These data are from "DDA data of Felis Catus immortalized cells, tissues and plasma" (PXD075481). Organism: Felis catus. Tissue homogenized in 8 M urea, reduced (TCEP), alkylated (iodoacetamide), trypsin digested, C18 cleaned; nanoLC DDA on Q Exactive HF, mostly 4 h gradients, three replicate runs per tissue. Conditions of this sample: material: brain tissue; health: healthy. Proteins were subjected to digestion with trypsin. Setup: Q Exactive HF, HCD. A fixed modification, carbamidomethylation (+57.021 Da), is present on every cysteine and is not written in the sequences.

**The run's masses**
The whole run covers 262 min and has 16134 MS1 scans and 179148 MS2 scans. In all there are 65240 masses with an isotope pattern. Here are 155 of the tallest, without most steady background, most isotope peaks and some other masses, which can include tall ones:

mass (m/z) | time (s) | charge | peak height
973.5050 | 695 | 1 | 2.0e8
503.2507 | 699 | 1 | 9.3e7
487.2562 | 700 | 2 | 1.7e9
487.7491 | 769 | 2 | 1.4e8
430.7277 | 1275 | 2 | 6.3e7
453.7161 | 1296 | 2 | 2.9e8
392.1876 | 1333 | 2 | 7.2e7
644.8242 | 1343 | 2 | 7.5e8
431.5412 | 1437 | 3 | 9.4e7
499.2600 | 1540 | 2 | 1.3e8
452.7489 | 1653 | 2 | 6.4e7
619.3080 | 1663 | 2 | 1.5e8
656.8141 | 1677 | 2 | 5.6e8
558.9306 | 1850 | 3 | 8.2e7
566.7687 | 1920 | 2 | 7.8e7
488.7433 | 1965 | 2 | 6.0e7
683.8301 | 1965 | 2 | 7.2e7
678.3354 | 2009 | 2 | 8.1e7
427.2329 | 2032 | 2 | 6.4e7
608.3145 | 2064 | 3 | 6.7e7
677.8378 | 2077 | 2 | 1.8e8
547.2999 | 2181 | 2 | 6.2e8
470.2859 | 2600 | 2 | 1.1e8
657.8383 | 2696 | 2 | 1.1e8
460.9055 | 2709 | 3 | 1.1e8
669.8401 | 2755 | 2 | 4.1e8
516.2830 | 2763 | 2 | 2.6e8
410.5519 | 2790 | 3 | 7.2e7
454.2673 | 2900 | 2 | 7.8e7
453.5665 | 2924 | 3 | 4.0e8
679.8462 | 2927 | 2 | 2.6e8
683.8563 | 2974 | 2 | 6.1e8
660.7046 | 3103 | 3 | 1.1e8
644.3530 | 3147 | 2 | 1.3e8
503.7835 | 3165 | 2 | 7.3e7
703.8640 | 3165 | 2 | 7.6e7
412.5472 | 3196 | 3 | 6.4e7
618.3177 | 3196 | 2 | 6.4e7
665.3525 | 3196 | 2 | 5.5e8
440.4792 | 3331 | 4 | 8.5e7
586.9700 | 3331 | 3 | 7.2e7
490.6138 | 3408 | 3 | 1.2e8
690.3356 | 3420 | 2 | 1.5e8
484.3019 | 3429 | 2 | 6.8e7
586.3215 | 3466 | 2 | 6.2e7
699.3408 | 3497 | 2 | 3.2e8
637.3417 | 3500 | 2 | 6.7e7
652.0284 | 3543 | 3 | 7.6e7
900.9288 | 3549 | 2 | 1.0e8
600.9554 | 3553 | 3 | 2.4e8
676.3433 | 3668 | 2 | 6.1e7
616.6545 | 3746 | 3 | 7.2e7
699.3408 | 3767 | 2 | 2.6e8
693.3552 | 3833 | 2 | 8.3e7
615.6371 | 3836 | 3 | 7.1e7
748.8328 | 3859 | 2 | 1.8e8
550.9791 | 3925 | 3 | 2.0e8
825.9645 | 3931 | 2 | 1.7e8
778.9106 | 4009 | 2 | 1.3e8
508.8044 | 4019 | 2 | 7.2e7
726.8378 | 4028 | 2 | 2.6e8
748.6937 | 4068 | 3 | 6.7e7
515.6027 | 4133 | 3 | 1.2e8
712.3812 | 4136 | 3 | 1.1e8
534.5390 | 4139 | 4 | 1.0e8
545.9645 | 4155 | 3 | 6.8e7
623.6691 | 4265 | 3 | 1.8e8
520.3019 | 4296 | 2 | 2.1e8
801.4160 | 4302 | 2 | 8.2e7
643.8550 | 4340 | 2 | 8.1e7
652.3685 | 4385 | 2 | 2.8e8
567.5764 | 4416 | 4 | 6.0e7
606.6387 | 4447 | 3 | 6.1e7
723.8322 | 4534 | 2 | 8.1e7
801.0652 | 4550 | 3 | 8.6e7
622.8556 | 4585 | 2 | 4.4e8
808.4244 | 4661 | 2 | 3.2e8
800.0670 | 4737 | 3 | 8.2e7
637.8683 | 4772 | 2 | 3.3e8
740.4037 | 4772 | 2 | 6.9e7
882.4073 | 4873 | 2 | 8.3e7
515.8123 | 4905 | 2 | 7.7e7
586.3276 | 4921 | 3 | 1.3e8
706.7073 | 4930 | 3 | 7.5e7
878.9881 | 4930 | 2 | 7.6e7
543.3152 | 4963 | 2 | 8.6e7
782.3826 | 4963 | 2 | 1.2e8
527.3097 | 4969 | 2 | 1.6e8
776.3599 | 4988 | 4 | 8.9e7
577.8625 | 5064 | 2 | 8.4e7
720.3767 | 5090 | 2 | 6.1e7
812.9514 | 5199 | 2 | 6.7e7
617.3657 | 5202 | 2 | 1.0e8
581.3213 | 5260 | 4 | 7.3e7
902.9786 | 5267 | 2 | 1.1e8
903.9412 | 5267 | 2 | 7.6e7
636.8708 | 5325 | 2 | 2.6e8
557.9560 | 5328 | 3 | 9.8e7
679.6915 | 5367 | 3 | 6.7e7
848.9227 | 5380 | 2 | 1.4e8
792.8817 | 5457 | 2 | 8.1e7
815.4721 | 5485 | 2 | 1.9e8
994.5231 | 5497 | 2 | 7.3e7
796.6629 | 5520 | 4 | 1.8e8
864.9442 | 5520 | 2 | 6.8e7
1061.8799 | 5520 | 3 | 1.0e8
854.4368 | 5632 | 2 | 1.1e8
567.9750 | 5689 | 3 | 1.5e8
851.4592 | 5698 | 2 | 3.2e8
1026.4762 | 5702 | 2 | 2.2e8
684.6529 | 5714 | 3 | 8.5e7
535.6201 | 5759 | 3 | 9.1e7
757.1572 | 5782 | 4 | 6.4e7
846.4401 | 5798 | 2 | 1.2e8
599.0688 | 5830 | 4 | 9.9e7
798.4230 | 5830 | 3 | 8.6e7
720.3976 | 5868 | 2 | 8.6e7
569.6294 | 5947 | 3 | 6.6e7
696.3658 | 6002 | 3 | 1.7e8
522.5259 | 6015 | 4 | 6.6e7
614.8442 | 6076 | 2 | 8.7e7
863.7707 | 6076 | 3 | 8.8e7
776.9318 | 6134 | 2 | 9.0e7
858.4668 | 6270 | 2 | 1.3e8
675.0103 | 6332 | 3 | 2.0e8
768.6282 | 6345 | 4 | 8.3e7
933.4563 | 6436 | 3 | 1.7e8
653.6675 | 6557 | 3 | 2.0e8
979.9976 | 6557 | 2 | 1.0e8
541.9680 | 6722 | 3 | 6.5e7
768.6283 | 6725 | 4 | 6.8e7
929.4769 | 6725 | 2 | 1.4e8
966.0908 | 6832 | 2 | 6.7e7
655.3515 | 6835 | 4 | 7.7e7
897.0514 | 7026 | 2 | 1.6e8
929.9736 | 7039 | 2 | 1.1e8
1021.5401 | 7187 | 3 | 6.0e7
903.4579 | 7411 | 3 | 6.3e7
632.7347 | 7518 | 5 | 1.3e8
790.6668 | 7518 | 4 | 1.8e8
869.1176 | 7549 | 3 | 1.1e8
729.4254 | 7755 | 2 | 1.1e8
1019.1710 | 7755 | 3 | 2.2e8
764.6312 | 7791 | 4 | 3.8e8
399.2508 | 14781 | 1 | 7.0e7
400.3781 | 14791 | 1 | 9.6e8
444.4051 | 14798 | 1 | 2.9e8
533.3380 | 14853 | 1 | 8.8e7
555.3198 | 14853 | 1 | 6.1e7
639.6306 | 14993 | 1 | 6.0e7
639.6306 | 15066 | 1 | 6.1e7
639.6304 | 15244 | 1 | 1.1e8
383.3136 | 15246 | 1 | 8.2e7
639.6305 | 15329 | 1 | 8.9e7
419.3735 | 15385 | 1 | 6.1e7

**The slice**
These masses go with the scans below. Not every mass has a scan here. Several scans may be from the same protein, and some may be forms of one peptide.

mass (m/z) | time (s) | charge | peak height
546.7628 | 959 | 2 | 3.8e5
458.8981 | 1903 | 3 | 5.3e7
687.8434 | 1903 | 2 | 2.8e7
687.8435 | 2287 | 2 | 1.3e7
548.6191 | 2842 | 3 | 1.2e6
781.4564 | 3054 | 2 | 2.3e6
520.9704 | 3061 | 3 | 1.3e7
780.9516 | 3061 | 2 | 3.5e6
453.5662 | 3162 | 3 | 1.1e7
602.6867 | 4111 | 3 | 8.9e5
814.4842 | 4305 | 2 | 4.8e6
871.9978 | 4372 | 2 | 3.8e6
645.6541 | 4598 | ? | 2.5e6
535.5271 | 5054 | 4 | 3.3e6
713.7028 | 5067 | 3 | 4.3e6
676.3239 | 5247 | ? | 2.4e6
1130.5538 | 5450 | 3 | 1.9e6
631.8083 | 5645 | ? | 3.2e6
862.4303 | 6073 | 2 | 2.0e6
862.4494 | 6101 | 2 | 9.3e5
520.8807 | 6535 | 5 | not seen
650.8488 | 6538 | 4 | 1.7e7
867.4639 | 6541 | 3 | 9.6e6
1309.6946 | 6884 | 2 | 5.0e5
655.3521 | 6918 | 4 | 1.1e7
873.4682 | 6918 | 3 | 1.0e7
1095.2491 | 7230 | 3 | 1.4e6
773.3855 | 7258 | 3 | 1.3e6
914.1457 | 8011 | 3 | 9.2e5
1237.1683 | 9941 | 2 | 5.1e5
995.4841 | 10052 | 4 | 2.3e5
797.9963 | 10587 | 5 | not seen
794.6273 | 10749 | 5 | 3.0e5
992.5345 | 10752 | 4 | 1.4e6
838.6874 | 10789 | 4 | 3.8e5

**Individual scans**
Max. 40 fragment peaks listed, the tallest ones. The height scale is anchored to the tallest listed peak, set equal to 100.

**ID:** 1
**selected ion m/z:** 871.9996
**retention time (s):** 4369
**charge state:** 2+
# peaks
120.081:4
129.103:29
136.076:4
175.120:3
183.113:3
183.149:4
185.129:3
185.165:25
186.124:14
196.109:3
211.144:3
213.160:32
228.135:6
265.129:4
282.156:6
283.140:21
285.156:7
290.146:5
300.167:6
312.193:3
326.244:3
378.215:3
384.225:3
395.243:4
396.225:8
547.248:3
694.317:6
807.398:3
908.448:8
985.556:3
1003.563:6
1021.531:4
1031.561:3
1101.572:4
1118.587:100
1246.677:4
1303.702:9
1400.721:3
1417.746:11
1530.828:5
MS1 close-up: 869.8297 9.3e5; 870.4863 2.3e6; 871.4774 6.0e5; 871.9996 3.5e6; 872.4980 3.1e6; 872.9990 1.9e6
What each peak is:
| m/z | ion |
|---|---|
| 290.146 | y2 |
| 547.248 | y4 |
| 694.317 | y5 |
| 807.398 | y6 |
| 908.448 | y7 |
| 1021.531 | y8 |
| 1118.587 | y9 |
| 1246.677 | y10 |
| 1303.702 | y11 |
| 1417.746 | y12 |
| 1530.828 | y13 |
| 213.160 | b2 |
| 326.244 | b3 |
| 1400.721 | y12-NH3 |
| 185.165 | a2 |
| 183.149 | int. PI-CO |
| 186.124 | int. GK |
| 211.144 | int. PI |
| 228.135 | int. IN |
| 285.156 | int. ING |
| 300.167 | int. NGK |
| 312.193 | int. PIT |
| 384.225 | int. VING |
| 120.081 | immonium F |
Interpretation: LVINGKPITIFQERD
Estimated probability: 99%

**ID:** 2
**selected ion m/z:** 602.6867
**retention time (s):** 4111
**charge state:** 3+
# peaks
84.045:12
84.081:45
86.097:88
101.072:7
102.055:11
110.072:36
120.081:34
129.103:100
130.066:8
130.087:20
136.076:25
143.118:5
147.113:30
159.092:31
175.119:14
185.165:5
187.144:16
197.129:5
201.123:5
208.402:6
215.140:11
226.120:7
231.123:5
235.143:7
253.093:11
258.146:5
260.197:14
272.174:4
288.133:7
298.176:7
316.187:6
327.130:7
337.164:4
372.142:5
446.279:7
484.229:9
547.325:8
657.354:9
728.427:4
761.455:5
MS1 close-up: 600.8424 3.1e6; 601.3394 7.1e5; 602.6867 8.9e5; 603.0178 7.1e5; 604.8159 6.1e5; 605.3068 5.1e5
What each peak is:
| m/z | ion |
|---|---|
| 147.113 | y1 |
| 260.197 | y2 |
| 446.279 | y3 |
| 547.325 | y4 |
| 761.455 | y6 |
| 129.103 | y1-H2O |
| 130.087 | y1-NH3 |
| 298.176 | int. TLT-H2O |
| 316.187 | int. TLT |
| 84.081 | immonium K-NH3 |
| 86.097 | immonium L/I |
| 110.072 | immonium H |
| 159.092 | immonium W |
Interpretation: VKHDHTLTLTITWLK
Estimated probability: 90%

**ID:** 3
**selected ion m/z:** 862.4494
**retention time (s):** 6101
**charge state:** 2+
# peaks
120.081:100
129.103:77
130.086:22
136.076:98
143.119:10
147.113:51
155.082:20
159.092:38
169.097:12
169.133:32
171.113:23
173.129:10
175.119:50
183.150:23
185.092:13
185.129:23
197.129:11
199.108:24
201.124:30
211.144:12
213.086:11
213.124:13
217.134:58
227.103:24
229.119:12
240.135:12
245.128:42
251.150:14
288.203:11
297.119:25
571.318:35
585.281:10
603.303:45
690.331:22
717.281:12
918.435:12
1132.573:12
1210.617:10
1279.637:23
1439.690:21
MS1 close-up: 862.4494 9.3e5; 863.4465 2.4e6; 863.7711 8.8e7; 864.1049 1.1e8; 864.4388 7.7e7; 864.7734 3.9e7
What each peak is:
| m/z | ion |
|---|---|
| 147.113 | y1 |
| 603.303 | y5 |
| 690.331 | y6 |
| 918.435 | y8 |
| 1132.573 | y10 |
| 1279.637 | y11 |
| 201.124 | b2 |
| 129.103 | y1-H2O |
| 130.086 | y1-NH3 |
| 173.129 | a2 |
| 120.081 | immonium F |
Interpretation: LSPFFTLDLSPTEEK
Estimated probability: 99%

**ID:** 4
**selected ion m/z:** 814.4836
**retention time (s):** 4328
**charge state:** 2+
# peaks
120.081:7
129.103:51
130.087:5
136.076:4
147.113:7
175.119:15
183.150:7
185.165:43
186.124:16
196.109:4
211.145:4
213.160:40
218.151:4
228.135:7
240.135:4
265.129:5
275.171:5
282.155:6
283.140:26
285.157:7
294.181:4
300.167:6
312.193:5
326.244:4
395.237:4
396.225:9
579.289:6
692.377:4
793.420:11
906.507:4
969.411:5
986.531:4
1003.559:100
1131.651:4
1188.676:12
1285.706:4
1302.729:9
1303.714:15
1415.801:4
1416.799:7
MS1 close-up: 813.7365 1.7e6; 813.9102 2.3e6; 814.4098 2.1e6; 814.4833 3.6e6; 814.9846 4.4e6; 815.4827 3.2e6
Against scan 1, this peptide measures about 115.03 Da lighter. Shared peaks include that scan's b2 and b3. Moved by the same mass: that scan's y2 to 175.119 (y1 here), y5 to 579.289 (y4 here), y6 to 692.377 (y5 here), y7 to 793.420 (y6 here), y8 to 906.507 (y7 here).
What each peak is:
| m/z | ion |
|---|---|
| 175.119 | y1 |
| 579.289 | y4 |
| 692.377 | y5 |
| 793.420 | y6 |
| 906.507 | y7 |
| 1003.559 | y8 |
| 1131.651 | y9 |
| 1188.676 | y10 |
| 1302.729 | y11 |
| 1415.801 | y12 |
| 213.160 | b2 |
| 326.244 | b3 |
| 986.531 | y8-NH3 |
| 185.165 | a2 |
| 183.150 | int. PI-CO |
| 186.124 | int. GK |
| 211.145 | int. PI |
| 228.135 | int. IN |
| 285.157 | int. ING |
| 294.181 | int. PIT-H2O |
| 300.167 | int. NGK |
| 312.193 | int. PIT |
| 120.081 | immonium F |
| 1416.799 | y12 iso1 |
Interpretation: LVINGKPITIFQER
Estimated probability: 99%

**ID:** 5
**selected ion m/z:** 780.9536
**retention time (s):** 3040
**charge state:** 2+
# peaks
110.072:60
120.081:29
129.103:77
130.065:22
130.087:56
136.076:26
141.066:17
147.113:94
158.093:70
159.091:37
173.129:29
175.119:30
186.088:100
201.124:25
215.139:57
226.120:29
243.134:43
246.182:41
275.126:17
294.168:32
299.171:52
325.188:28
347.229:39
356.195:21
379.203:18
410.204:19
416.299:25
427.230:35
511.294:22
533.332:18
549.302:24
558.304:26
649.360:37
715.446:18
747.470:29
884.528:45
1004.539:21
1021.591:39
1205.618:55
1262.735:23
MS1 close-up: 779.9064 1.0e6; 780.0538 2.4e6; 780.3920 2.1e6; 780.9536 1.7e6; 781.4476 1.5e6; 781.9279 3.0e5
What each peak is:
| m/z | ion |
|---|---|
| 147.113 | y1 |
| 246.182 | y2 |
| 347.229 | y3 |
| 533.332 | y5 |
| 747.470 | y7 |
| 884.528 | y8 |
| 1021.591 | y9 |
| 511.294 | y9^2 |
| 1262.735 | y12 |
| 186.088 | b2 |
| 299.171 | b3 |
| 356.195 | b4 |
| 427.230 | b5 |
| 558.304 | b11^2 |
| 129.103 | y1-H2O |
| 130.087 | y1-NH3 |
| 410.204 | b5-NH3 |
| 549.302 | b11-H2O^2 |
| 649.360 | b13-H2O^2 |
| 158.093 | a2 |
| 173.129 | int. IS-CO |
| 201.124 | int. IS |
| 215.139 | int. TI |
| 275.126 | int. HH |
| 110.072 | immonium H |
Interpretation: NALGAIHHTISVTVK
Estimated probability: 99%

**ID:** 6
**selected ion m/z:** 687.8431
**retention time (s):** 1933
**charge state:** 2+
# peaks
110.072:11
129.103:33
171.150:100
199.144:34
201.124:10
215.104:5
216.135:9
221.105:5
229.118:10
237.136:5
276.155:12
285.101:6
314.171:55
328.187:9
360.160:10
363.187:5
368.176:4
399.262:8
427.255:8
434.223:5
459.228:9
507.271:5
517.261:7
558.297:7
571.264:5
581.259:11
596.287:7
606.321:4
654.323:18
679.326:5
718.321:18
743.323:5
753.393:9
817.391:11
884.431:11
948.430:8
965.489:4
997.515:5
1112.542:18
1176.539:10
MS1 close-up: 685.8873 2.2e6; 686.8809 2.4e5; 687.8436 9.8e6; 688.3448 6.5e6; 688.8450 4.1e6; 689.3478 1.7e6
What each peak is: -
Interpretation: unassigned

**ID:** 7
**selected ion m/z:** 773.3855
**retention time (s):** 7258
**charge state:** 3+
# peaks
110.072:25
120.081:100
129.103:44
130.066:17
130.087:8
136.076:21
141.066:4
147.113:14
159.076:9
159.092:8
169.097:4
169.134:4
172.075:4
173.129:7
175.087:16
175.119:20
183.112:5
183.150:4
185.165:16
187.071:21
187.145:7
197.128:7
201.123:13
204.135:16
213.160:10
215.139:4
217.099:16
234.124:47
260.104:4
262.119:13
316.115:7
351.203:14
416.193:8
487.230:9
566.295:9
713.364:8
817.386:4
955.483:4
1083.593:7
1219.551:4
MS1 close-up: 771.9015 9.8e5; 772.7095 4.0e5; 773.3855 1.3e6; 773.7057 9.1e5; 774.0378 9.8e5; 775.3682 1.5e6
What each peak is:
| m/z | ion |
|---|---|
| 147.113 | y1 |
| 204.135 | y2 |
| 351.203 | y3 |
| 566.295 | y5 |
| 713.364 | y6 |
| 955.483 | y8 |
| 1083.593 | y9 |
| 262.119 | b2 |
| 129.103 | y1-H2O |
| 130.087 | y1-NH3 |
| 234.124 | a2 |
| 159.076 | int. GE-CO |
| 173.129 | int. SL-CO |
| 183.112 | int. SL-H2O |
| 187.071 | int. GE |
| 201.123 | int. SL |
| 316.115 | int. GEE |
| 120.081 | immonium F |
Interpretation: NFGEEVDDESLKELFSQFGK
Estimated probability: 90%

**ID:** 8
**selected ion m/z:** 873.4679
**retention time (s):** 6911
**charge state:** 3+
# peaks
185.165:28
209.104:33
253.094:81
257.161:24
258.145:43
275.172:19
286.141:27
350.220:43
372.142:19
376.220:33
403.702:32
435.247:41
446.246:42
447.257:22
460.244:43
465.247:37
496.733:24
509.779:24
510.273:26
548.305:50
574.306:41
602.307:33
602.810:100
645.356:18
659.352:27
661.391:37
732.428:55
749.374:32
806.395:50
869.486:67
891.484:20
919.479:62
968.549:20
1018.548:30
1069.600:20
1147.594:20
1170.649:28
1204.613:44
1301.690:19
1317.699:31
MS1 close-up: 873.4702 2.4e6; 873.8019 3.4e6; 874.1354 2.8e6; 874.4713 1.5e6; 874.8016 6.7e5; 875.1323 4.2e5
What each peak is:
| m/z | ion |
|---|---|
| 275.172 | y2 |
| 376.220 | y3 |
| 447.257 | y4 |
| 548.305 | y5 |
| 661.391 | y6 |
| 732.428 | y7 |
| 869.486 | y8 |
| 435.247 | y8^2 |
| 968.549 | y9 |
| 1069.600 | y10 |
| 1170.649 | y11 |
| 1301.690 | y12 |
| 350.220 | b3 |
| 465.247 | b4 |
| 602.307 | b5 |
| 749.374 | b6 |
| 806.395 | b7 |
| 403.702 | b7^2 |
| 919.479 | b8 |
| 460.244 | b8^2 |
| 1018.548 | b9 |
| 509.779 | b9^2 |
| 1147.594 | b10 |
| 1204.613 | b11 |
| 602.810 | b11^2 |
| 1317.699 | b12 |
| 659.352 | b12^2 |
| 257.161 | y2-H2O |
| 258.145 | y2-NH3 |
| 185.165 | a2 |
| 891.484 | a8 |
| 209.104 | int. HA |
| 253.094 | int. HD |
| 286.141 | int. VEG |
Interpretation: VIHDHFGIVEGLMTTVHAITATQK
Estimated probability: 99%

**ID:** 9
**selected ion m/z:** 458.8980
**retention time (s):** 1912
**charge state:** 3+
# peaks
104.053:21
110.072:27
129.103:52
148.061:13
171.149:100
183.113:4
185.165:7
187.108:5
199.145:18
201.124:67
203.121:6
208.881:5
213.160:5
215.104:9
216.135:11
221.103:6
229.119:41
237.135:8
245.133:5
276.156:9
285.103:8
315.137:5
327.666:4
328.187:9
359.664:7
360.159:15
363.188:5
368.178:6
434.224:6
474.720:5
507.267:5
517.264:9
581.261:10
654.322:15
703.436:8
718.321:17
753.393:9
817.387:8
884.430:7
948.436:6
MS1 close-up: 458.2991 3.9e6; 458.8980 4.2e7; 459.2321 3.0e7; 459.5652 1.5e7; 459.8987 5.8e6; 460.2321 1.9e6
What each peak is: -
Interpretation: no confident match

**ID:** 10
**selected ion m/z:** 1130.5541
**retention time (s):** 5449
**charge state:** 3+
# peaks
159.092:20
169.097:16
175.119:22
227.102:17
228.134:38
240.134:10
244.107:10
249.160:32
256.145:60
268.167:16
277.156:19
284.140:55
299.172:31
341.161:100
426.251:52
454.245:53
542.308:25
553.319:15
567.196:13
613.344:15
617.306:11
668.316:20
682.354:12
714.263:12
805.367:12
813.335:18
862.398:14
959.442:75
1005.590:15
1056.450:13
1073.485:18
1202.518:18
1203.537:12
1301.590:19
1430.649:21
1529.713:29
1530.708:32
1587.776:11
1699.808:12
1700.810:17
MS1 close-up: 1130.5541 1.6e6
What each peak is:
| m/z | ion |
|---|---|
| 175.119 | y1 |
| 542.308 | y5 |
| 613.344 | y6 |
| 228.134 | b2 |
| 299.172 | b3 |
Interpretation: VQALNDVGFAPEPAVVM[Oxidation]GHSGEDLPMVAPGNVR
Estimated probability: 35%
Close rivals: VQALNDVGFAPEPAVVMGHSGEDLPM[Oxidation]VAPGNVR (prob. 25%); none of these (prob. 40%)
Localization is not certain.

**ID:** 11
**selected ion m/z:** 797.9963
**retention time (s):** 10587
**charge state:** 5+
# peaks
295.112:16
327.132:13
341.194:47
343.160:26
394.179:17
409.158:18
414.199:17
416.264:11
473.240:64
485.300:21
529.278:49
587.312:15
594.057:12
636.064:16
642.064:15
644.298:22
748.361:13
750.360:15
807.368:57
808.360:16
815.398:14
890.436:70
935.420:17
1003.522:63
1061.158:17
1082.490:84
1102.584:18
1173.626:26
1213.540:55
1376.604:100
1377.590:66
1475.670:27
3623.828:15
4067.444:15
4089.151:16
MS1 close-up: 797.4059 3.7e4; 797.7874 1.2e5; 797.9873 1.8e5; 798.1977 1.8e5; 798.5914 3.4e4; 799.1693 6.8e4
What each peak is:
| m/z | ion |
|---|---|
| 341.194 | y3 |
| 529.278 | y5 |
| 644.298 | y6 |
| 807.368 | y7 |
| 935.420 | y8 |
| 1082.490 | y9 |
| 1213.540 | y10 |
| 1376.604 | y11 |
| 1475.670 | y12 |
| 890.436 | b9 |
| 1003.522 | b10 |
| 1102.584 | b11 |
| 1173.626 | b12 |
| 587.312 | b12^2 |
| 295.112 | int. YM |
| 327.132 | int. NDP |
| 343.160 | int. IND |
| 394.179 | int. YMV |
| 409.158 | int. NYM |
| 414.199 | int. AIND |
| 473.240 | int. DPFI |
Interpretation: AAFNSGKVDIVAINDPFIDLNYMVYMFQYDSTHGK with an M+2 precursor
Estimated probability: 70%
Close rivals: AAFNSGKVDIVAIN[Deamidated]DPFIDLNYMVYMFQYDSTHGK with an M+1 precursor (prob. 10%); AAFNSGKVDIVAINDPFIDLN[Deamidated]YMVYMFQYDSTHGK with an M+1 precursor (prob. 10%)
A deamidated peptide is hard to tell from a heavier isotope of the unmodified one.

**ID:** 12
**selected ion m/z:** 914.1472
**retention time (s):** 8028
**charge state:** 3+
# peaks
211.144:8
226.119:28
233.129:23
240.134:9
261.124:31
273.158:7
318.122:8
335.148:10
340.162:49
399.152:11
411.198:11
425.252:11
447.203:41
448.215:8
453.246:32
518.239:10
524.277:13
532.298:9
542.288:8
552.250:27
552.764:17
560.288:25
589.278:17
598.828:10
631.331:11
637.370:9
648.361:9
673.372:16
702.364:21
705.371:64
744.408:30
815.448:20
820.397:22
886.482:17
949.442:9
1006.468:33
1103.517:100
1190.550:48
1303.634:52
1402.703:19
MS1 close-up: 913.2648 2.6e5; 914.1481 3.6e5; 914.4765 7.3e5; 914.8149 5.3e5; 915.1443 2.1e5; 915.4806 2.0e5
What each peak is:
| m/z | ion |
|---|---|
| 335.148 | y2 |
| 705.371 | y6 |
| 820.397 | y7 |
| 949.442 | y8 |
| 1006.468 | y9 |
| 1103.517 | y10 |
| 1190.550 | y11 |
| 1303.634 | y12 |
| 1402.703 | y13 |
| 240.134 | b3 |
| 589.278 | b5 |
| 702.364 | b6 |
| 815.448 | b7 |
| 886.482 | b8 |
| 318.122 | y2-NH3 |
| 631.331 | y5-NH3 |
| 226.119 | int. PQ |
| 233.129 | int. PY-CO |
| 261.124 | int. PY |
| 340.162 | int. PQN |
| 399.152 | int. PGED |
| 411.198 | int. APQN |
| 447.203 | int. PYW |
| 453.246 | int. PQNL |
| 518.239 | int. APYW |
| 560.288 | int. PYWI |
| 673.372 | int. PYWIL |
| 744.408 | int. PYWILA |
Interpretation: AAPYWILAPQNLVLSPGEDGSLICR
Estimated probability: 99%

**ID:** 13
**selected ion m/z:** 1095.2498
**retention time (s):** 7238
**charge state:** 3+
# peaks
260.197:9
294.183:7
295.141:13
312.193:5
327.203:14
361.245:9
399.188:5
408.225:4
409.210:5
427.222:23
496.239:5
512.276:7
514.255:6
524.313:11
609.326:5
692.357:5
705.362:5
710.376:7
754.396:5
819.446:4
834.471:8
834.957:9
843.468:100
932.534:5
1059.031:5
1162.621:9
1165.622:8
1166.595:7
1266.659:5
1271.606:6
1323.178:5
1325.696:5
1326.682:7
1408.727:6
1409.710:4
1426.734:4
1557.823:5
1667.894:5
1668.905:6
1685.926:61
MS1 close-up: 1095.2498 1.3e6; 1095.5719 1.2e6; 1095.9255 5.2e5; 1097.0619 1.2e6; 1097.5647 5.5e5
What each peak is:
| m/z | ion |
|---|---|
| 260.197 | y2 |
| 361.245 | y3 |
| 524.313 | y4 |
| 754.396 | y6 |
| 1685.926 | y15 |
| 843.468 | y15^2 |
| 1323.178 | y23^2 |
| 327.203 | b3 |
| 1668.905 | y15-NH3 |
| 834.957 | y15-NH3^2 |
| 294.183 | int. PTL-H2O |
| 312.193 | int. PTL |
| 427.222 | int. PTLD |
| 514.255 | int. PTLDS |
Interpretation: IVNPTLDSLTLEWDPPSRPNGILTEYTLK with an M+1 precursor
Estimated probability: 90%

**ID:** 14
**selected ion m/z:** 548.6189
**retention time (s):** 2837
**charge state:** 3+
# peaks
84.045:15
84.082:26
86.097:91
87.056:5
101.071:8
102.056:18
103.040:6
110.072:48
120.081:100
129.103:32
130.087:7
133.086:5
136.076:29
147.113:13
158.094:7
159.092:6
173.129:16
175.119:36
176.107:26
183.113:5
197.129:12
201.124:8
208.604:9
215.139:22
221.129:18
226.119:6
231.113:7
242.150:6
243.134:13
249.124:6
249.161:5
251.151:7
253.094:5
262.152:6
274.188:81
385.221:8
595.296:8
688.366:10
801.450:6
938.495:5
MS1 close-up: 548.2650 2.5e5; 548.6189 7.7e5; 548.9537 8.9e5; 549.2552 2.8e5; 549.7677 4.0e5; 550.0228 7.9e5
What each peak is:
| m/z | ion |
|---|---|
| 175.119 | y1 |
| 274.188 | y2 |
| 688.366 | y6 |
| 801.450 | y7 |
| 249.124 | b2 |
| 158.094 | y1-NH3 |
| 231.113 | b2-H2O |
| 221.129 | a2 |
| 173.129 | int. TV-CO |
| 183.113 | int. TV-H2O |
| 201.124 | int. TV |
| 215.139 | int. LE-CO |
| 243.134 | int. LE |
| 251.151 | int. HL |
| 253.094 | int. DH |
| 84.045 | immonium E-H2O |
| 84.082 | immonium K-NH3 |
| 86.097 | immonium L/I |
| 102.056 | immonium E |
| 110.072 | immonium H |
| 120.081 | immonium F |
Interpretation: FTVDKDHLEVADVR
Estimated probability: 90%

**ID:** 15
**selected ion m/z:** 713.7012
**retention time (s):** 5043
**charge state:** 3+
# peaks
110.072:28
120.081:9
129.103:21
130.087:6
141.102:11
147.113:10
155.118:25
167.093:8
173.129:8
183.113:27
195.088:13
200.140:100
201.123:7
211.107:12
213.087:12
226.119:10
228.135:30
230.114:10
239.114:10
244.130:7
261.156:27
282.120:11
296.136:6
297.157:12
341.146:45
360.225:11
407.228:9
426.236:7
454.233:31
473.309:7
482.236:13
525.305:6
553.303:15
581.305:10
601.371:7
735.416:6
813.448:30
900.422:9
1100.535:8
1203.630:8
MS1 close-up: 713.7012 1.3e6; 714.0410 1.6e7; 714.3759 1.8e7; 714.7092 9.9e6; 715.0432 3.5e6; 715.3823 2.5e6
What each peak is:
| m/z | ion |
|---|---|
| 735.416 | y6 |
| 1203.630 | y10 |
| 239.114 | b2 |
| 296.136 | b3 |
| 110.072 | immonium H |
| 120.081 | immonium F |
Interpretation: THGMLPGLEPFSHYALNVR
Estimated probability: 60%
Close rivals: none of these (prob. 40%)
Probably co-isolated: NLSLSGHVGFDSLPDQLVNK (3+), giving y1 147.113, b2 228.135, y2 261.156, y3 360.225, y4 473.309, y5 601.371, y7 813.448

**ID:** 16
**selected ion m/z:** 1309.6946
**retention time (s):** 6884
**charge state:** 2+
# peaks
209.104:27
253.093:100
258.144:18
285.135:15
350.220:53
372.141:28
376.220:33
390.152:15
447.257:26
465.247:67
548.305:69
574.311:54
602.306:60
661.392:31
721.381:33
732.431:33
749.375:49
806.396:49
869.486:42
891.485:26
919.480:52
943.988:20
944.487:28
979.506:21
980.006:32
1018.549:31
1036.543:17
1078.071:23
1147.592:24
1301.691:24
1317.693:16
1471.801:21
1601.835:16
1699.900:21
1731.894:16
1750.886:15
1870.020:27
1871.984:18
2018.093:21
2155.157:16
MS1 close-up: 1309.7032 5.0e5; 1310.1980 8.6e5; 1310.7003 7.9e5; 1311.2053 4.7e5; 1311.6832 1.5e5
Same neutral mass as scan 8, in a different charge state and at about the same time. Recurring here: that scan's b12, y3, y4, y5, y6, y7, y8 and y12.
What each peak is:
| m/z | ion |
|---|---|
| 376.220 | y3 |
| 447.257 | y4 |
| 548.305 | y5 |
| 661.392 | y6 |
| 732.431 | y7 |
| 869.486 | y8 |
| 1301.691 | y12 |
| 1471.801 | y14 |
| 1699.900 | y16 |
| 1870.020 | y18 |
| 350.220 | b3 |
| 465.247 | b4 |
| 602.306 | b5 |
| 749.375 | b6 |
| 806.396 | b7 |
| 919.480 | b8 |
| 1018.549 | b9 |
| 1147.592 | b10 |
| 1317.693 | b12 |
| 943.988 | b17^2 |
| 979.506 | b18^2 |
| 258.144 | y2-NH3 |
| 1731.894 | b16-H2O |
| 574.311 | a5 |
| 721.381 | a6 |
| 891.485 | a8 |
| 209.104 | int. HA |
| 253.093 | int. HD |
| 285.135 | int. HF |
| 390.152 | int. HDH |
| 944.487 | b17^2 iso1 |
| 980.006 | b18^2 iso1 |
Interpretation: VIHDHFGIVEGLMTTVHAITATQK
Estimated probability: 99%

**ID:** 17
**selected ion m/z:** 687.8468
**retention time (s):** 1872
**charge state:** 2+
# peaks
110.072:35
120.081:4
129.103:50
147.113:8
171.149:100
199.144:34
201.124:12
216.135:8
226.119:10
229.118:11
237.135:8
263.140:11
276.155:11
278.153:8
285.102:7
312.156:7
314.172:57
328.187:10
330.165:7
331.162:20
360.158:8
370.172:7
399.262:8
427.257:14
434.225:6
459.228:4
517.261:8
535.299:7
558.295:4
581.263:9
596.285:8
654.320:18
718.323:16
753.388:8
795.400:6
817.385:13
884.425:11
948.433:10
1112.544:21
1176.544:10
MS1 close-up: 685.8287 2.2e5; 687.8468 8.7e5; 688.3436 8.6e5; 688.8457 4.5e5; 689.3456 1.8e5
What each peak is: -
Interpretation: unknown

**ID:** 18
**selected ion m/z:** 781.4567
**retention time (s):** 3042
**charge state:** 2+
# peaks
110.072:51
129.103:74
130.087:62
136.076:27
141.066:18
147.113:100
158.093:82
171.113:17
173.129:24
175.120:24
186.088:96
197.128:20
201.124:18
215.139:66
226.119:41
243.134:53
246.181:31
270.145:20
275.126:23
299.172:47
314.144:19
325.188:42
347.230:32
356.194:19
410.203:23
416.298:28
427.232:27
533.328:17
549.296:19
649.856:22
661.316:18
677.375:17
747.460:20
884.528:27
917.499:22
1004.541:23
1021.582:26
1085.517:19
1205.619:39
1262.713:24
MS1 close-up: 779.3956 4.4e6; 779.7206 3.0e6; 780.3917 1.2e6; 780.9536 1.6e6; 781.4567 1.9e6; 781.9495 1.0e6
What each peak is:
| m/z | ion |
|---|---|
| 147.113 | y1 |
| 246.181 | y2 |
| 347.230 | y3 |
| 533.328 | y5 |
| 747.460 | y7 |
| 884.528 | y8 |
| 1021.582 | y9 |
| 186.088 | b2 |
| 299.172 | b3 |
| 356.194 | b4 |
| 427.232 | b5 |
| 677.375 | b7 |
| 129.103 | y1-H2O |
| 130.087 | y1-NH3 |
| 410.203 | b5-NH3 |
| 549.296 | b11-H2O^2 |
| 158.093 | a2 |
| 171.113 | int. LG |
| 173.129 | int. IS-CO |
| 197.128 | int. TI-H2O |
| 201.124 | int. IS |
| 215.139 | int. TI |
| 275.126 | int. HH |
| 110.072 | immonium H |
Interpretation: NALGAIHHTISVTVK with an M+1 precursor
Estimated probability: 99%

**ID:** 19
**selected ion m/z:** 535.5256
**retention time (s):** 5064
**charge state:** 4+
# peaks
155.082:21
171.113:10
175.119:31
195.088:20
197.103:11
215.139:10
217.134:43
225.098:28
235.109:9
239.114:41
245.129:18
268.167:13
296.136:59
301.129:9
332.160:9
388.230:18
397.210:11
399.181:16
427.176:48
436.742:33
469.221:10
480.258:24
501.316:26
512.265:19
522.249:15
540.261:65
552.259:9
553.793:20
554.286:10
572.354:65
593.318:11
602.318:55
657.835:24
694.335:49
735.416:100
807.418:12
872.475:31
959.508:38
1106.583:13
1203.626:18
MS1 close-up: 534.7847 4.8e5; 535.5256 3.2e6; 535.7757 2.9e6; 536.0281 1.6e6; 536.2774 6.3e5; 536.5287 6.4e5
What each peak is:
| m/z | ion |
|---|---|
| 175.119 | y1 |
| 388.230 | y3 |
| 501.316 | y4 |
| 572.354 | y5 |
| 735.416 | y6 |
| 872.475 | y7 |
| 436.742 | y7^2 |
| 959.508 | y8 |
| 480.258 | y8^2 |
| 1106.583 | y9 |
| 553.793 | y9^2 |
| 1203.626 | y10 |
| 602.318 | y10^2 |
| 239.114 | b2 |
| 296.136 | b3 |
| 427.176 | b4 |
| 540.261 | b5 |
| 694.335 | b7 |
| 807.418 | b8 |
| 593.318 | y10-H2O^2 |
| 657.835 | y11-H2O^2 |
| 522.249 | b5-H2O |
| 399.181 | a4 |
| 512.265 | a5 |
| 155.082 | int. PG |
| 171.113 | int. GL |
| 195.088 | int. HG |
| 197.103 | int. SH-CO |
| 217.134 | int. PF-CO |
| 225.098 | int. SH |
| 235.109 | int. FS |
| 245.129 | int. PF |
| 268.167 | int. LPG |
| 301.129 | int. HY |
| 332.160 | int. PFS |
| 397.210 | int. PGLE |
| 469.221 | int. PFSH |
Interpretation: THGMLPGLEPFSHYALNVR
Estimated probability: 99%

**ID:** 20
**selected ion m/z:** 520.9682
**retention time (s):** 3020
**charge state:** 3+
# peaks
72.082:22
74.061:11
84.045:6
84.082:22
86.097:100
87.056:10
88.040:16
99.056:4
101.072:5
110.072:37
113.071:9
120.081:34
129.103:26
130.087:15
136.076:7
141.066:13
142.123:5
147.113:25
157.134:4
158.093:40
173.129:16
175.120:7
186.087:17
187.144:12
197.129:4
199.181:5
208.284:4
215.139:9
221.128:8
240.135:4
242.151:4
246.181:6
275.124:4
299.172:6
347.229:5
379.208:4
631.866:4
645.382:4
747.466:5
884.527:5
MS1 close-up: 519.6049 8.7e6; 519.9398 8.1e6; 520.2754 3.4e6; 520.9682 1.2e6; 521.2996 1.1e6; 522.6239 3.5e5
Same neutral mass as scan 5, at another charge and at about the same time. Recurring here: scan 5's b2, b3, y1, y2, y3, y7 and y8.
What each peak is:
| m/z | ion |
|---|---|
| 147.113 | y1 |
| 74.061 | y1^2 |
| 246.181 | y2 |
| 347.229 | y3 |
| 747.466 | y7 |
| 884.527 | y8 |
| 631.866 | y12^2 |
| 186.087 | b2 |
| 299.172 | b3 |
| 129.103 | y1-H2O |
| 130.087 | y1-NH3 |
| 215.139 | y4-NH3^2 |
| 87.056 | a1 |
| 158.093 | a2 |
| 242.151 | int. ALG |
| 275.124 | int. HH |
| 379.208 | int. GAIH |
| 72.082 | immonium V |
| 84.082 | immonium K-NH3 |
| 86.097 | immonium L/I |
| 110.072 | immonium H |
Interpretation: NALGAIHHTISVTVK
Estimated probability: 99%

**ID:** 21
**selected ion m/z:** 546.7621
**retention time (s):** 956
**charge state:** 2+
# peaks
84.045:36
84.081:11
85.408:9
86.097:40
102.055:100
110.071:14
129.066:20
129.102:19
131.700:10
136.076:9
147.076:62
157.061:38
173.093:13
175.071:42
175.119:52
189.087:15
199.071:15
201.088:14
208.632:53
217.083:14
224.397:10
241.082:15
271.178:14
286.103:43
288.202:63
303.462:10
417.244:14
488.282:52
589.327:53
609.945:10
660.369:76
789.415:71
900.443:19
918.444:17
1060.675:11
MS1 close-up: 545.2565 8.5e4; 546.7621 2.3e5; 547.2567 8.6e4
What each peak is:
| m/z | ion |
|---|---|
| 175.119 | y1 |
| 288.202 | y2 |
| 417.244 | y3 |
| 488.282 | y4 |
| 589.327 | y5 |
| 660.369 | y6 |
| 789.415 | y7 |
| 918.444 | y8 |
| 175.071 | b2 |
| 271.178 | y2-NH3 |
| 900.443 | y8-H2O |
| 157.061 | b2-H2O |
| 286.103 | b3-H2O |
| 147.076 | a2 |
| 173.093 | int. AT |
| 189.087 | int. SE-CO |
| 199.071 | int. SE-H2O |
| 201.088 | int. EA |
| 217.083 | int. SE |
| 84.045 | immonium E-H2O |
| 86.097 | immonium L/I |
| 102.055 | immonium E |
Interpretation: SSEEATAEIR
Estimated probability: 99%

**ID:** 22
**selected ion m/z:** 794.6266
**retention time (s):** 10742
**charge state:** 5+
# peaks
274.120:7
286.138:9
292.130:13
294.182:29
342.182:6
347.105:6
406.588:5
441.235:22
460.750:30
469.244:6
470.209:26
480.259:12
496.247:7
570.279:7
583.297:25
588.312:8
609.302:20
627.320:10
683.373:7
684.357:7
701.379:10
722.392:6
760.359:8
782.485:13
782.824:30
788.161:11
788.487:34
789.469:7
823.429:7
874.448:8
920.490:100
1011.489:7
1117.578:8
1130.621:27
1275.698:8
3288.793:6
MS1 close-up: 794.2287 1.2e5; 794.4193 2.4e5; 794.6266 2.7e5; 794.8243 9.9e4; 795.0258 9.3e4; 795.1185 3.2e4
What each peak is:
| m/z | ion |
|---|---|
| 294.182 | y2 |
| 480.259 | y3 |
| 609.302 | y4 |
| 722.392 | y5 |
| 823.429 | y6 |
| 920.490 | y7 |
| 460.750 | y7^2 |
| 1130.621 | y9 |
| 701.379 | b7 |
| 683.373 | b7-H2O |
| 684.357 | b7-NH3 |
| 292.130 | int. YQ |
| 441.235 | int. PTIE |
Interpretation: ILTSANTLYQVIANRPALLDCAFFGSPLPTIEWFK with an M+2 precursor
Estimated probability: 50%
Close rivals: ILTSANTLYQVIAN[Deamidated]RPALLDCAFFGSPLPTIEWFK with an M+1 precursor (prob. 10%); none of these (prob. 40%)
A deamidated peptide is hard to tell from a heavier isotope of the unmodified one.

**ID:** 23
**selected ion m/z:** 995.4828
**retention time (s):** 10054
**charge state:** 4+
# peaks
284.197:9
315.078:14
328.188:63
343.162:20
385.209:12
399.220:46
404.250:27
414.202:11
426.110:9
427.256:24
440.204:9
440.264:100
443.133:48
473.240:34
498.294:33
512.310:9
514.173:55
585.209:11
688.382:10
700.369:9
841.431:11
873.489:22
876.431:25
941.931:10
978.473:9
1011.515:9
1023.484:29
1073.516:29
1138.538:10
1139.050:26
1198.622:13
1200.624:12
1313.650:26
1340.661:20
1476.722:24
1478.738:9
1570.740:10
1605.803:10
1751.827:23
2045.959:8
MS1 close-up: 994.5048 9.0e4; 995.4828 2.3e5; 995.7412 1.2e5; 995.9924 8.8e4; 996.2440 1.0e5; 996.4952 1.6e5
What each peak is:
| m/z | ion |
|---|---|
| 404.250 | y4 |
| 688.382 | y6 |
| 873.489 | y8 |
| 1476.722 | y13 |
| 876.431 | y15^2 |
| 2045.959 | y17 |
| 1023.484 | y17^2 |
| 1138.538 | y19^2 |
| 328.188 | b3 |
| 427.256 | b4 |
| 498.294 | b5 |
| 841.431 | b8 |
| 1198.622 | b11 |
| 1313.650 | b12 |
| 284.197 | int. IVA |
| 343.162 | int. DLN |
| 473.240 | int. DPFI |
| 700.369 | int. PFIDLN |
Interpretation: VDIVAIN[Deamidated]DPFIDLNYMVYMFQYDSTHGKFHGTVK
Estimated probability: 75%
Close rivals: none of these (prob. 25%)

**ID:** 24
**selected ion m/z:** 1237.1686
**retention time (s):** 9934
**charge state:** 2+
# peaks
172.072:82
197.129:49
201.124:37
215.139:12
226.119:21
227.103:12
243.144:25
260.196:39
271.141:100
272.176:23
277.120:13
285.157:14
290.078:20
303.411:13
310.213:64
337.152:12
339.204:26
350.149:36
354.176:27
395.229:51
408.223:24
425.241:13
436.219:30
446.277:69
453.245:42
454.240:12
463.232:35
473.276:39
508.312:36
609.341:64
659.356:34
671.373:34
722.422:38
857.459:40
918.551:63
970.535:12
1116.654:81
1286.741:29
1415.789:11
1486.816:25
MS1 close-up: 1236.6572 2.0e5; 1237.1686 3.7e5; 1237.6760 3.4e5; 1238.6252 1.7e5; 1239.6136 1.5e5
What each peak is:
| m/z | ion |
|---|---|
| 260.196 | y2 |
| 446.277 | y3 |
| 609.341 | y4 |
| 722.422 | y5 |
| 918.551 | y7 |
| 1116.654 | y9 |
| 1286.741 | y11 |
| 1415.789 | y12 |
| 1486.816 | y13 |
| 172.072 | b2 |
| 271.141 | b3 |
| 453.245 | b5-H2O |
| 243.144 | a3 |
| 197.129 | int. PV |
| 201.124 | int. LS |
| 290.078 | int. EC |
| 310.213 | int. PVI |
| 350.149 | int. YW |
| 395.229 | int. PTPV |
| 463.232 | int. IYW |
| 473.276 | int. PVIY |
| 508.312 | int. PTPVI |
| 659.356 | int. PVIYW |
| 671.373 | int. PTPVIY |
Interpretation: GNVLSLECIAEGLPTPVIYWIK with an M+1 precursor
Estimated probability: 99%

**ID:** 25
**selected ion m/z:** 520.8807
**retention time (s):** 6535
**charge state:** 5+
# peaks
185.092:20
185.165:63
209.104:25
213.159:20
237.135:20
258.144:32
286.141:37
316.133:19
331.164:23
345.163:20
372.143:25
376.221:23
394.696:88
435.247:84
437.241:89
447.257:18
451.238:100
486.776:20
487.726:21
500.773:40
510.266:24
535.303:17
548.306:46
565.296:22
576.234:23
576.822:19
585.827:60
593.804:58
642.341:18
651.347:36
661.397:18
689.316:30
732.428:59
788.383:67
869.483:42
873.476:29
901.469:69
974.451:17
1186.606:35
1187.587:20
Compared with scan 16, the neutral mass is about 18.01 Da lighter. Shared peaks include that scan's y3, y4, y5, y6, y7 and y8. Moved by the same mass: scan 16's b7 to 788.383, b8 to 901.469.
What each peak is:
| m/z | ion |
|---|---|
| 376.221 | y3 |
| 447.257 | y4 |
| 548.306 | y5 |
| 661.397 | y6 |
| 732.428 | y7 |
| 869.483 | y8 |
| 435.247 | y8^2 |
| 535.303 | y10^2 |
| 585.827 | y11^2 |
| 651.347 | y12^2 |
| 213.159 | b2 |
| 788.383 | b7 |
| 394.696 | b7^2 |
| 901.469 | b8 |
| 451.238 | b8^2 |
| 500.773 | b9^2 |
| 565.296 | b10^2 |
| 1186.606 | b11 |
| 593.804 | b11^2 |
| 258.144 | y2-NH3 |
| 576.822 | y11-H2O^2 |
| 642.341 | y12-H2O^2 |
| 185.165 | a2 |
| 873.476 | a8 |
| 209.104 | int. HA |
| 237.135 | int. VH |
| 286.141 | int. VEG |
| 372.143 | int. HD[Dehydrated]H |
Interpretation: VIHD[Dehydrated]HFGIVEGLMTTVHAITATQK
Estimated probability: 80%
Close rivals: none of these (prob. 20%)

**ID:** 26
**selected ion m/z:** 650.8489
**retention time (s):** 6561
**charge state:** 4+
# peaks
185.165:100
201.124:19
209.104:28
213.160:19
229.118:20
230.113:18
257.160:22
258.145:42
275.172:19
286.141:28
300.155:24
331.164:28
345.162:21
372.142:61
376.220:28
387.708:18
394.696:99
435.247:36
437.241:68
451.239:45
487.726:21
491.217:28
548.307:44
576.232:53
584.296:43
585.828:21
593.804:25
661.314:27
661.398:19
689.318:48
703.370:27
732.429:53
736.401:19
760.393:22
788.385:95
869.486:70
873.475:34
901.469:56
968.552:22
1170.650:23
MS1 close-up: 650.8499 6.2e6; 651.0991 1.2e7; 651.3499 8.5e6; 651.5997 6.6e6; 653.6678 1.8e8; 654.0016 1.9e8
Compared with scan 16, this peptide measures about 18.01 Da lighter. Recurring here: scan 16's y3, y5, y7 and y8. Shifted by that mass: that scan's b5 to 584.296, b7 to 788.385, b8 to 901.469.
What each peak is:
| m/z | ion |
|---|---|
| 275.172 | y2 |
| 376.220 | y3 |
| 548.307 | y5 |
| 732.429 | y7 |
| 869.486 | y8 |
| 435.247 | y8^2 |
| 968.552 | y9 |
| 1170.650 | y11 |
| 585.828 | y11^2 |
| 736.401 | y14^2 |
| 213.160 | b2 |
| 584.296 | b5 |
| 788.385 | b7 |
| 394.696 | b7^2 |
| 901.469 | b8 |
| 451.239 | b8^2 |
| 593.804 | b11^2 |
| 257.160 | y2-H2O |
| 258.145 | y2-NH3 |
| 185.165 | a2 |
| 760.393 | a7 |
| 873.475 | a8 |
| 201.124 | int. TV |
| 209.104 | int. HA |
| 229.118 | int. VE |
| 230.113 | int. TQ |
| 286.141 | int. VEG |
| 300.155 | int. EGL |
| 372.142 | int. HD[Dehydrated]H |
Interpretation: VIHD[Dehydrated]HFGIVEGLMTTVHAITATQK
Estimated probability: 85%
Close rivals: none of these (prob. 15%)

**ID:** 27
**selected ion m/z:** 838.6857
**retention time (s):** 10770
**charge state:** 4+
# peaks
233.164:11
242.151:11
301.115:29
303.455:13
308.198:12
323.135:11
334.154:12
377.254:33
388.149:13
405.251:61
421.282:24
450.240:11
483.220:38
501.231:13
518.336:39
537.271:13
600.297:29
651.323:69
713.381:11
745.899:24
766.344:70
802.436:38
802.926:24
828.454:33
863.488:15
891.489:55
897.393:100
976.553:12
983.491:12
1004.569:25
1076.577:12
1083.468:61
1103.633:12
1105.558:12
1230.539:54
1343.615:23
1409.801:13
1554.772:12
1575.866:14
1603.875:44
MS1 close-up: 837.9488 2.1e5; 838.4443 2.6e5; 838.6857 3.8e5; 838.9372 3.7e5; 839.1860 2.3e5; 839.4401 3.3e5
What each peak is:
| m/z | ion |
|---|---|
| 450.240 | y3 |
| 537.271 | y4 |
| 651.323 | y5 |
| 766.344 | y6 |
| 897.393 | y7 |
| 1083.468 | y8 |
| 1230.539 | y9 |
| 1343.615 | y10 |
| 301.115 | b3 |
| 388.149 | b4 |
| 501.231 | b5 |
| 600.297 | b6 |
| 713.381 | b7 |
| 745.899 | b14^2 |
| 1603.875 | b15 |
| 802.436 | b15^2 |
| 1004.569 | b19^2 |
| 483.220 | b5-H2O |
| 1575.866 | a15 |
| 308.198 | int. PPL |
| 334.154 | int. FW |
| 405.251 | int. LPPP |
| 421.282 | int. PPII |
| 518.336 | int. PPPII |
Interpretation: N[Deamidated]GQSLVLPCRPPLGLPPPIIFWMDNSFQR with an M+1 precursor
Estimated probability: 85%
Close rivals: none of these (prob. 15%)

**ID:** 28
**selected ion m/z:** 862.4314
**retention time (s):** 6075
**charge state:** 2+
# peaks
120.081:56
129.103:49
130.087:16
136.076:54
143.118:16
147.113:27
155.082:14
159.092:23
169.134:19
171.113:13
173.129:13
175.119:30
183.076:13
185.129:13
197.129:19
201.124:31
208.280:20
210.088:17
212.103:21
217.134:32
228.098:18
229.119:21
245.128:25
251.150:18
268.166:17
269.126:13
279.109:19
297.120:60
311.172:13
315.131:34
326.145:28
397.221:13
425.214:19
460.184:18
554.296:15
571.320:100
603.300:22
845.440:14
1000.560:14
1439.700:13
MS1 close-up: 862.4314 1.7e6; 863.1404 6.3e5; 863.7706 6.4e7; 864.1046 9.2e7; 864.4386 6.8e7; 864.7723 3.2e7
The same precursor as scan 3 and at about the same time. Recurring here: that scan's b2, y1 and y5.
What each peak is:
| m/z | ion |
|---|---|
| 147.113 | y1 |
| 603.300 | y5 |
| 201.124 | b2 |
| 129.103 | y1-H2O |
| 130.087 | y1-NH3 |
| 173.129 | a2 |
| 120.081 | immonium F |
Interpretation: LSPFFTLDLSPTEEK
Estimated probability: 60%
Close rivals: none of these (prob. 40%)

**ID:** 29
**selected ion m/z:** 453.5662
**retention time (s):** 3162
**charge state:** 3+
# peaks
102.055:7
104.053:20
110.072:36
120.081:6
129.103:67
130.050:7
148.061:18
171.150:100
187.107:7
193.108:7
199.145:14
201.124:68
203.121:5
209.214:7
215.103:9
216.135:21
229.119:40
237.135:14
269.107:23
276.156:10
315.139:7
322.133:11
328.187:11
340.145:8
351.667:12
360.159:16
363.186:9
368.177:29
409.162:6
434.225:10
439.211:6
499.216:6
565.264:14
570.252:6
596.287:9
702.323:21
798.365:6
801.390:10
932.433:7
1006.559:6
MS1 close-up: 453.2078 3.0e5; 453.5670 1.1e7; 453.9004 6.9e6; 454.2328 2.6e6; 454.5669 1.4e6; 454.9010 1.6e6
What each peak is: -
Interpretation: unassigned

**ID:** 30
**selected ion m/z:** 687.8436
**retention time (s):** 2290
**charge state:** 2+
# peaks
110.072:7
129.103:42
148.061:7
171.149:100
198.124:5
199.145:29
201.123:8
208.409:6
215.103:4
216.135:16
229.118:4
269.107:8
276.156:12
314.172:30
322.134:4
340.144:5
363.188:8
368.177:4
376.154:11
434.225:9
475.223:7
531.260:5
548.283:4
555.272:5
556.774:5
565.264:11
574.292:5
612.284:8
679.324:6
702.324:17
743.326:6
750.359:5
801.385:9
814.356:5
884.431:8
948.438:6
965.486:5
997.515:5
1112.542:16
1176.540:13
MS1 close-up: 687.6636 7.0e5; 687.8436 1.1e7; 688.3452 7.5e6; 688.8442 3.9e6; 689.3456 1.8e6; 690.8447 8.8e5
What each peak is: -
Interpretation: no confident match

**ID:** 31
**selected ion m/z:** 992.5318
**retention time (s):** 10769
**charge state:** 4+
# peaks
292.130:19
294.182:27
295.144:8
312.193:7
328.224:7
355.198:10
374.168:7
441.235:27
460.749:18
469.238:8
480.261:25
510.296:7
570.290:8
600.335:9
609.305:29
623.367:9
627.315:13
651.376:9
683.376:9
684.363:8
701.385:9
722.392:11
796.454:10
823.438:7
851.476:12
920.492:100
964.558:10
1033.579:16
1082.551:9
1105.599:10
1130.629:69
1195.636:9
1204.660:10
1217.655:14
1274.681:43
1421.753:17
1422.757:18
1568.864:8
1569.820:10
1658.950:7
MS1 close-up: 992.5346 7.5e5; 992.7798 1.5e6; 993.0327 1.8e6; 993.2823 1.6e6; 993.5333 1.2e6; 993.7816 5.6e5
What each peak is:
| m/z | ion |
|---|---|
| 294.182 | y2 |
| 480.261 | y3 |
| 609.305 | y4 |
| 722.392 | y5 |
| 823.438 | y6 |
| 920.492 | y7 |
| 460.749 | y7^2 |
| 1033.579 | y8 |
| 1130.629 | y9 |
| 1217.655 | y10 |
| 1274.681 | y11 |
| 1421.753 | y12 |
| 328.224 | b3 |
| 600.335 | b6 |
| 701.385 | b7 |
| 1105.599 | b10 |
| 1204.660 | b11 |
| 1422.757 | y25-H2O^2 |
| 683.376 | b7-H2O |
| 684.363 | b7-NH3 |
| 796.454 | b8-H2O |
| 292.130 | int. YQ |
| 295.144 | int. FF |
| 312.193 | int. LPT |
| 355.198 | int. GSPL |
| 374.168 | int. TSAN |
| 441.235 | int. PTIE |
| 510.296 | int. PALLD |
| 627.315 | int. PTIEW |
| 651.376 | int. PLPTIE |
Interpretation: ILTSANTLYQVIANRPALLDCAFFGSPLPTIEWFK
Estimated probability: 99%

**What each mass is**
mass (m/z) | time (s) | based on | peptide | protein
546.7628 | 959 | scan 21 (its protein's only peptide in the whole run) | SSEEATAEIR | Arpin (A0ABI7YP83) (rests on one peptide)
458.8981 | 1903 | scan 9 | unlabelled | -
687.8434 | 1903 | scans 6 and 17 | unlabelled | -
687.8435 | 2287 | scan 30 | unlabelled | -
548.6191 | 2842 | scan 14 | FTVDKDHLEVADVR | NRCAM
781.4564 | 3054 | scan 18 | NALGAIHHTISVTVK with an M+1 precursor | NRCAM
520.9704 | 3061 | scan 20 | NALGAIHHTISVTVK | NRCAM
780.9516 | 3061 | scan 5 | NALGAIHHTISVTVK | NRCAM
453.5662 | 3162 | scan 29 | unlabelled | -
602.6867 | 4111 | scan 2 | VKHDHTLTLTITWLK | NRCAM
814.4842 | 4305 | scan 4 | LVINGKPITIFQER | GAPDH
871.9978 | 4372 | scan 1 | LVINGKPITIFQERD | GAPDH
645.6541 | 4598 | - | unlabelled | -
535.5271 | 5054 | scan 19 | THGMLPGLEPFSHYALNVR | NRCAM
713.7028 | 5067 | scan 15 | THGMLPGLEPFSHYALNVR (uncertain) | NRCAM, if the peptide is right
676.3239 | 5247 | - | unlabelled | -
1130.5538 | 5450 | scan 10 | VQALNDVGFAPEPAVVM[Oxidation]GHSGEDLPMVAPGNVR (only a guess) | NRCAM, if the peptide is right
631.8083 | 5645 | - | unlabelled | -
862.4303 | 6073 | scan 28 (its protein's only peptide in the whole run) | LSPFFTLDLSPTEEK (uncertain) | ARHGAP32, if the peptide is right (rests on one peptide)
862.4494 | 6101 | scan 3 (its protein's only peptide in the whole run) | LSPFFTLDLSPTEEK | ARHGAP32 (rests on one peptide)
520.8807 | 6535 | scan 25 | VIHD[Dehydrated]HFGIVEGLMTTVHAITATQK (uncertain) | GAPDH, if the peptide is right
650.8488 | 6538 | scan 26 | VIHD[Dehydrated]HFGIVEGLMTTVHAITATQK | GAPDH
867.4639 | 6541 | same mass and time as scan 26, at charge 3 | VIHD[Dehydrated]HFGIVEGLMTTVHAITATQK | GAPDH
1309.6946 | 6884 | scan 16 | VIHDHFGIVEGLMTTVHAITATQK | GAPDH
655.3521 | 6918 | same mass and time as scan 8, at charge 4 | VIHDHFGIVEGLMTTVHAITATQK | GAPDH
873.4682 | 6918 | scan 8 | VIHDHFGIVEGLMTTVHAITATQK | GAPDH
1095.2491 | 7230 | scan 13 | IVNPTLDSLTLEWDPPSRPNGILTEYTLK with an M+1 precursor | NRCAM
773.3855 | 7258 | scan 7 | NFGEEVDDESLKELFSQFGK | a variant or close relative of PABPC1
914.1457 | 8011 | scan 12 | AAPYWILAPQNLVLSPGEDGSLICR | NRCAM
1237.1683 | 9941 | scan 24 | GNVLSLECIAEGLPTPVIYWIK with an M+1 precursor | NRCAM
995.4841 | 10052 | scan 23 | VDIVAIN[Deamidated]DPFIDLNYMVYMFQYDSTHGKFHGTVK (uncertain) | GAPDH, if the peptide is right
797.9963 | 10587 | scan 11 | AAFNSGKVDIVAINDPFIDLNYMVYMFQYDSTHGK with an M+2 precursor (uncertain) | GAPDH
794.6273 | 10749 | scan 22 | ILTSANTLYQVIANRPALLDCAFFGSPLPTIEWFK with an M+2 precursor (only a guess) | NRCAM, if the peptide is right
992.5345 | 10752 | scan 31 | ILTSANTLYQVIANRPALLDCAFFGSPLPTIEWFK | NRCAM
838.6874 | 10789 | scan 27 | N[Deamidated]GQSLVLPCRPPLGLPPPIIFWMDNSFQR with an M+1 precursor | NRCAM

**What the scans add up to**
- Scans 1, 4, 8, 11, 16 and 26: 4 peptides of Glyceraldehyde-3-phosphate dehydrogenase (GAPDH, Q9N2D5). These scans cover residues 19-53, 65-79 and 161-184 of its 333 residues. Scans 23 and 25 may belong here too.
- Scans 2, 5, 12, 13, 14, 18, 19, 20, 24, 27 and 31: 9 peptides of Neuronal cell adhesion molecule (NRCAM, A0ABI7X4R3). These scans cover residues 159-187, 285-306, 344-383, 456-490, 569-583, 594-607, 912-930 and 961-989 of its 1216 residues. Scans 10, 15 and 22 may belong here too.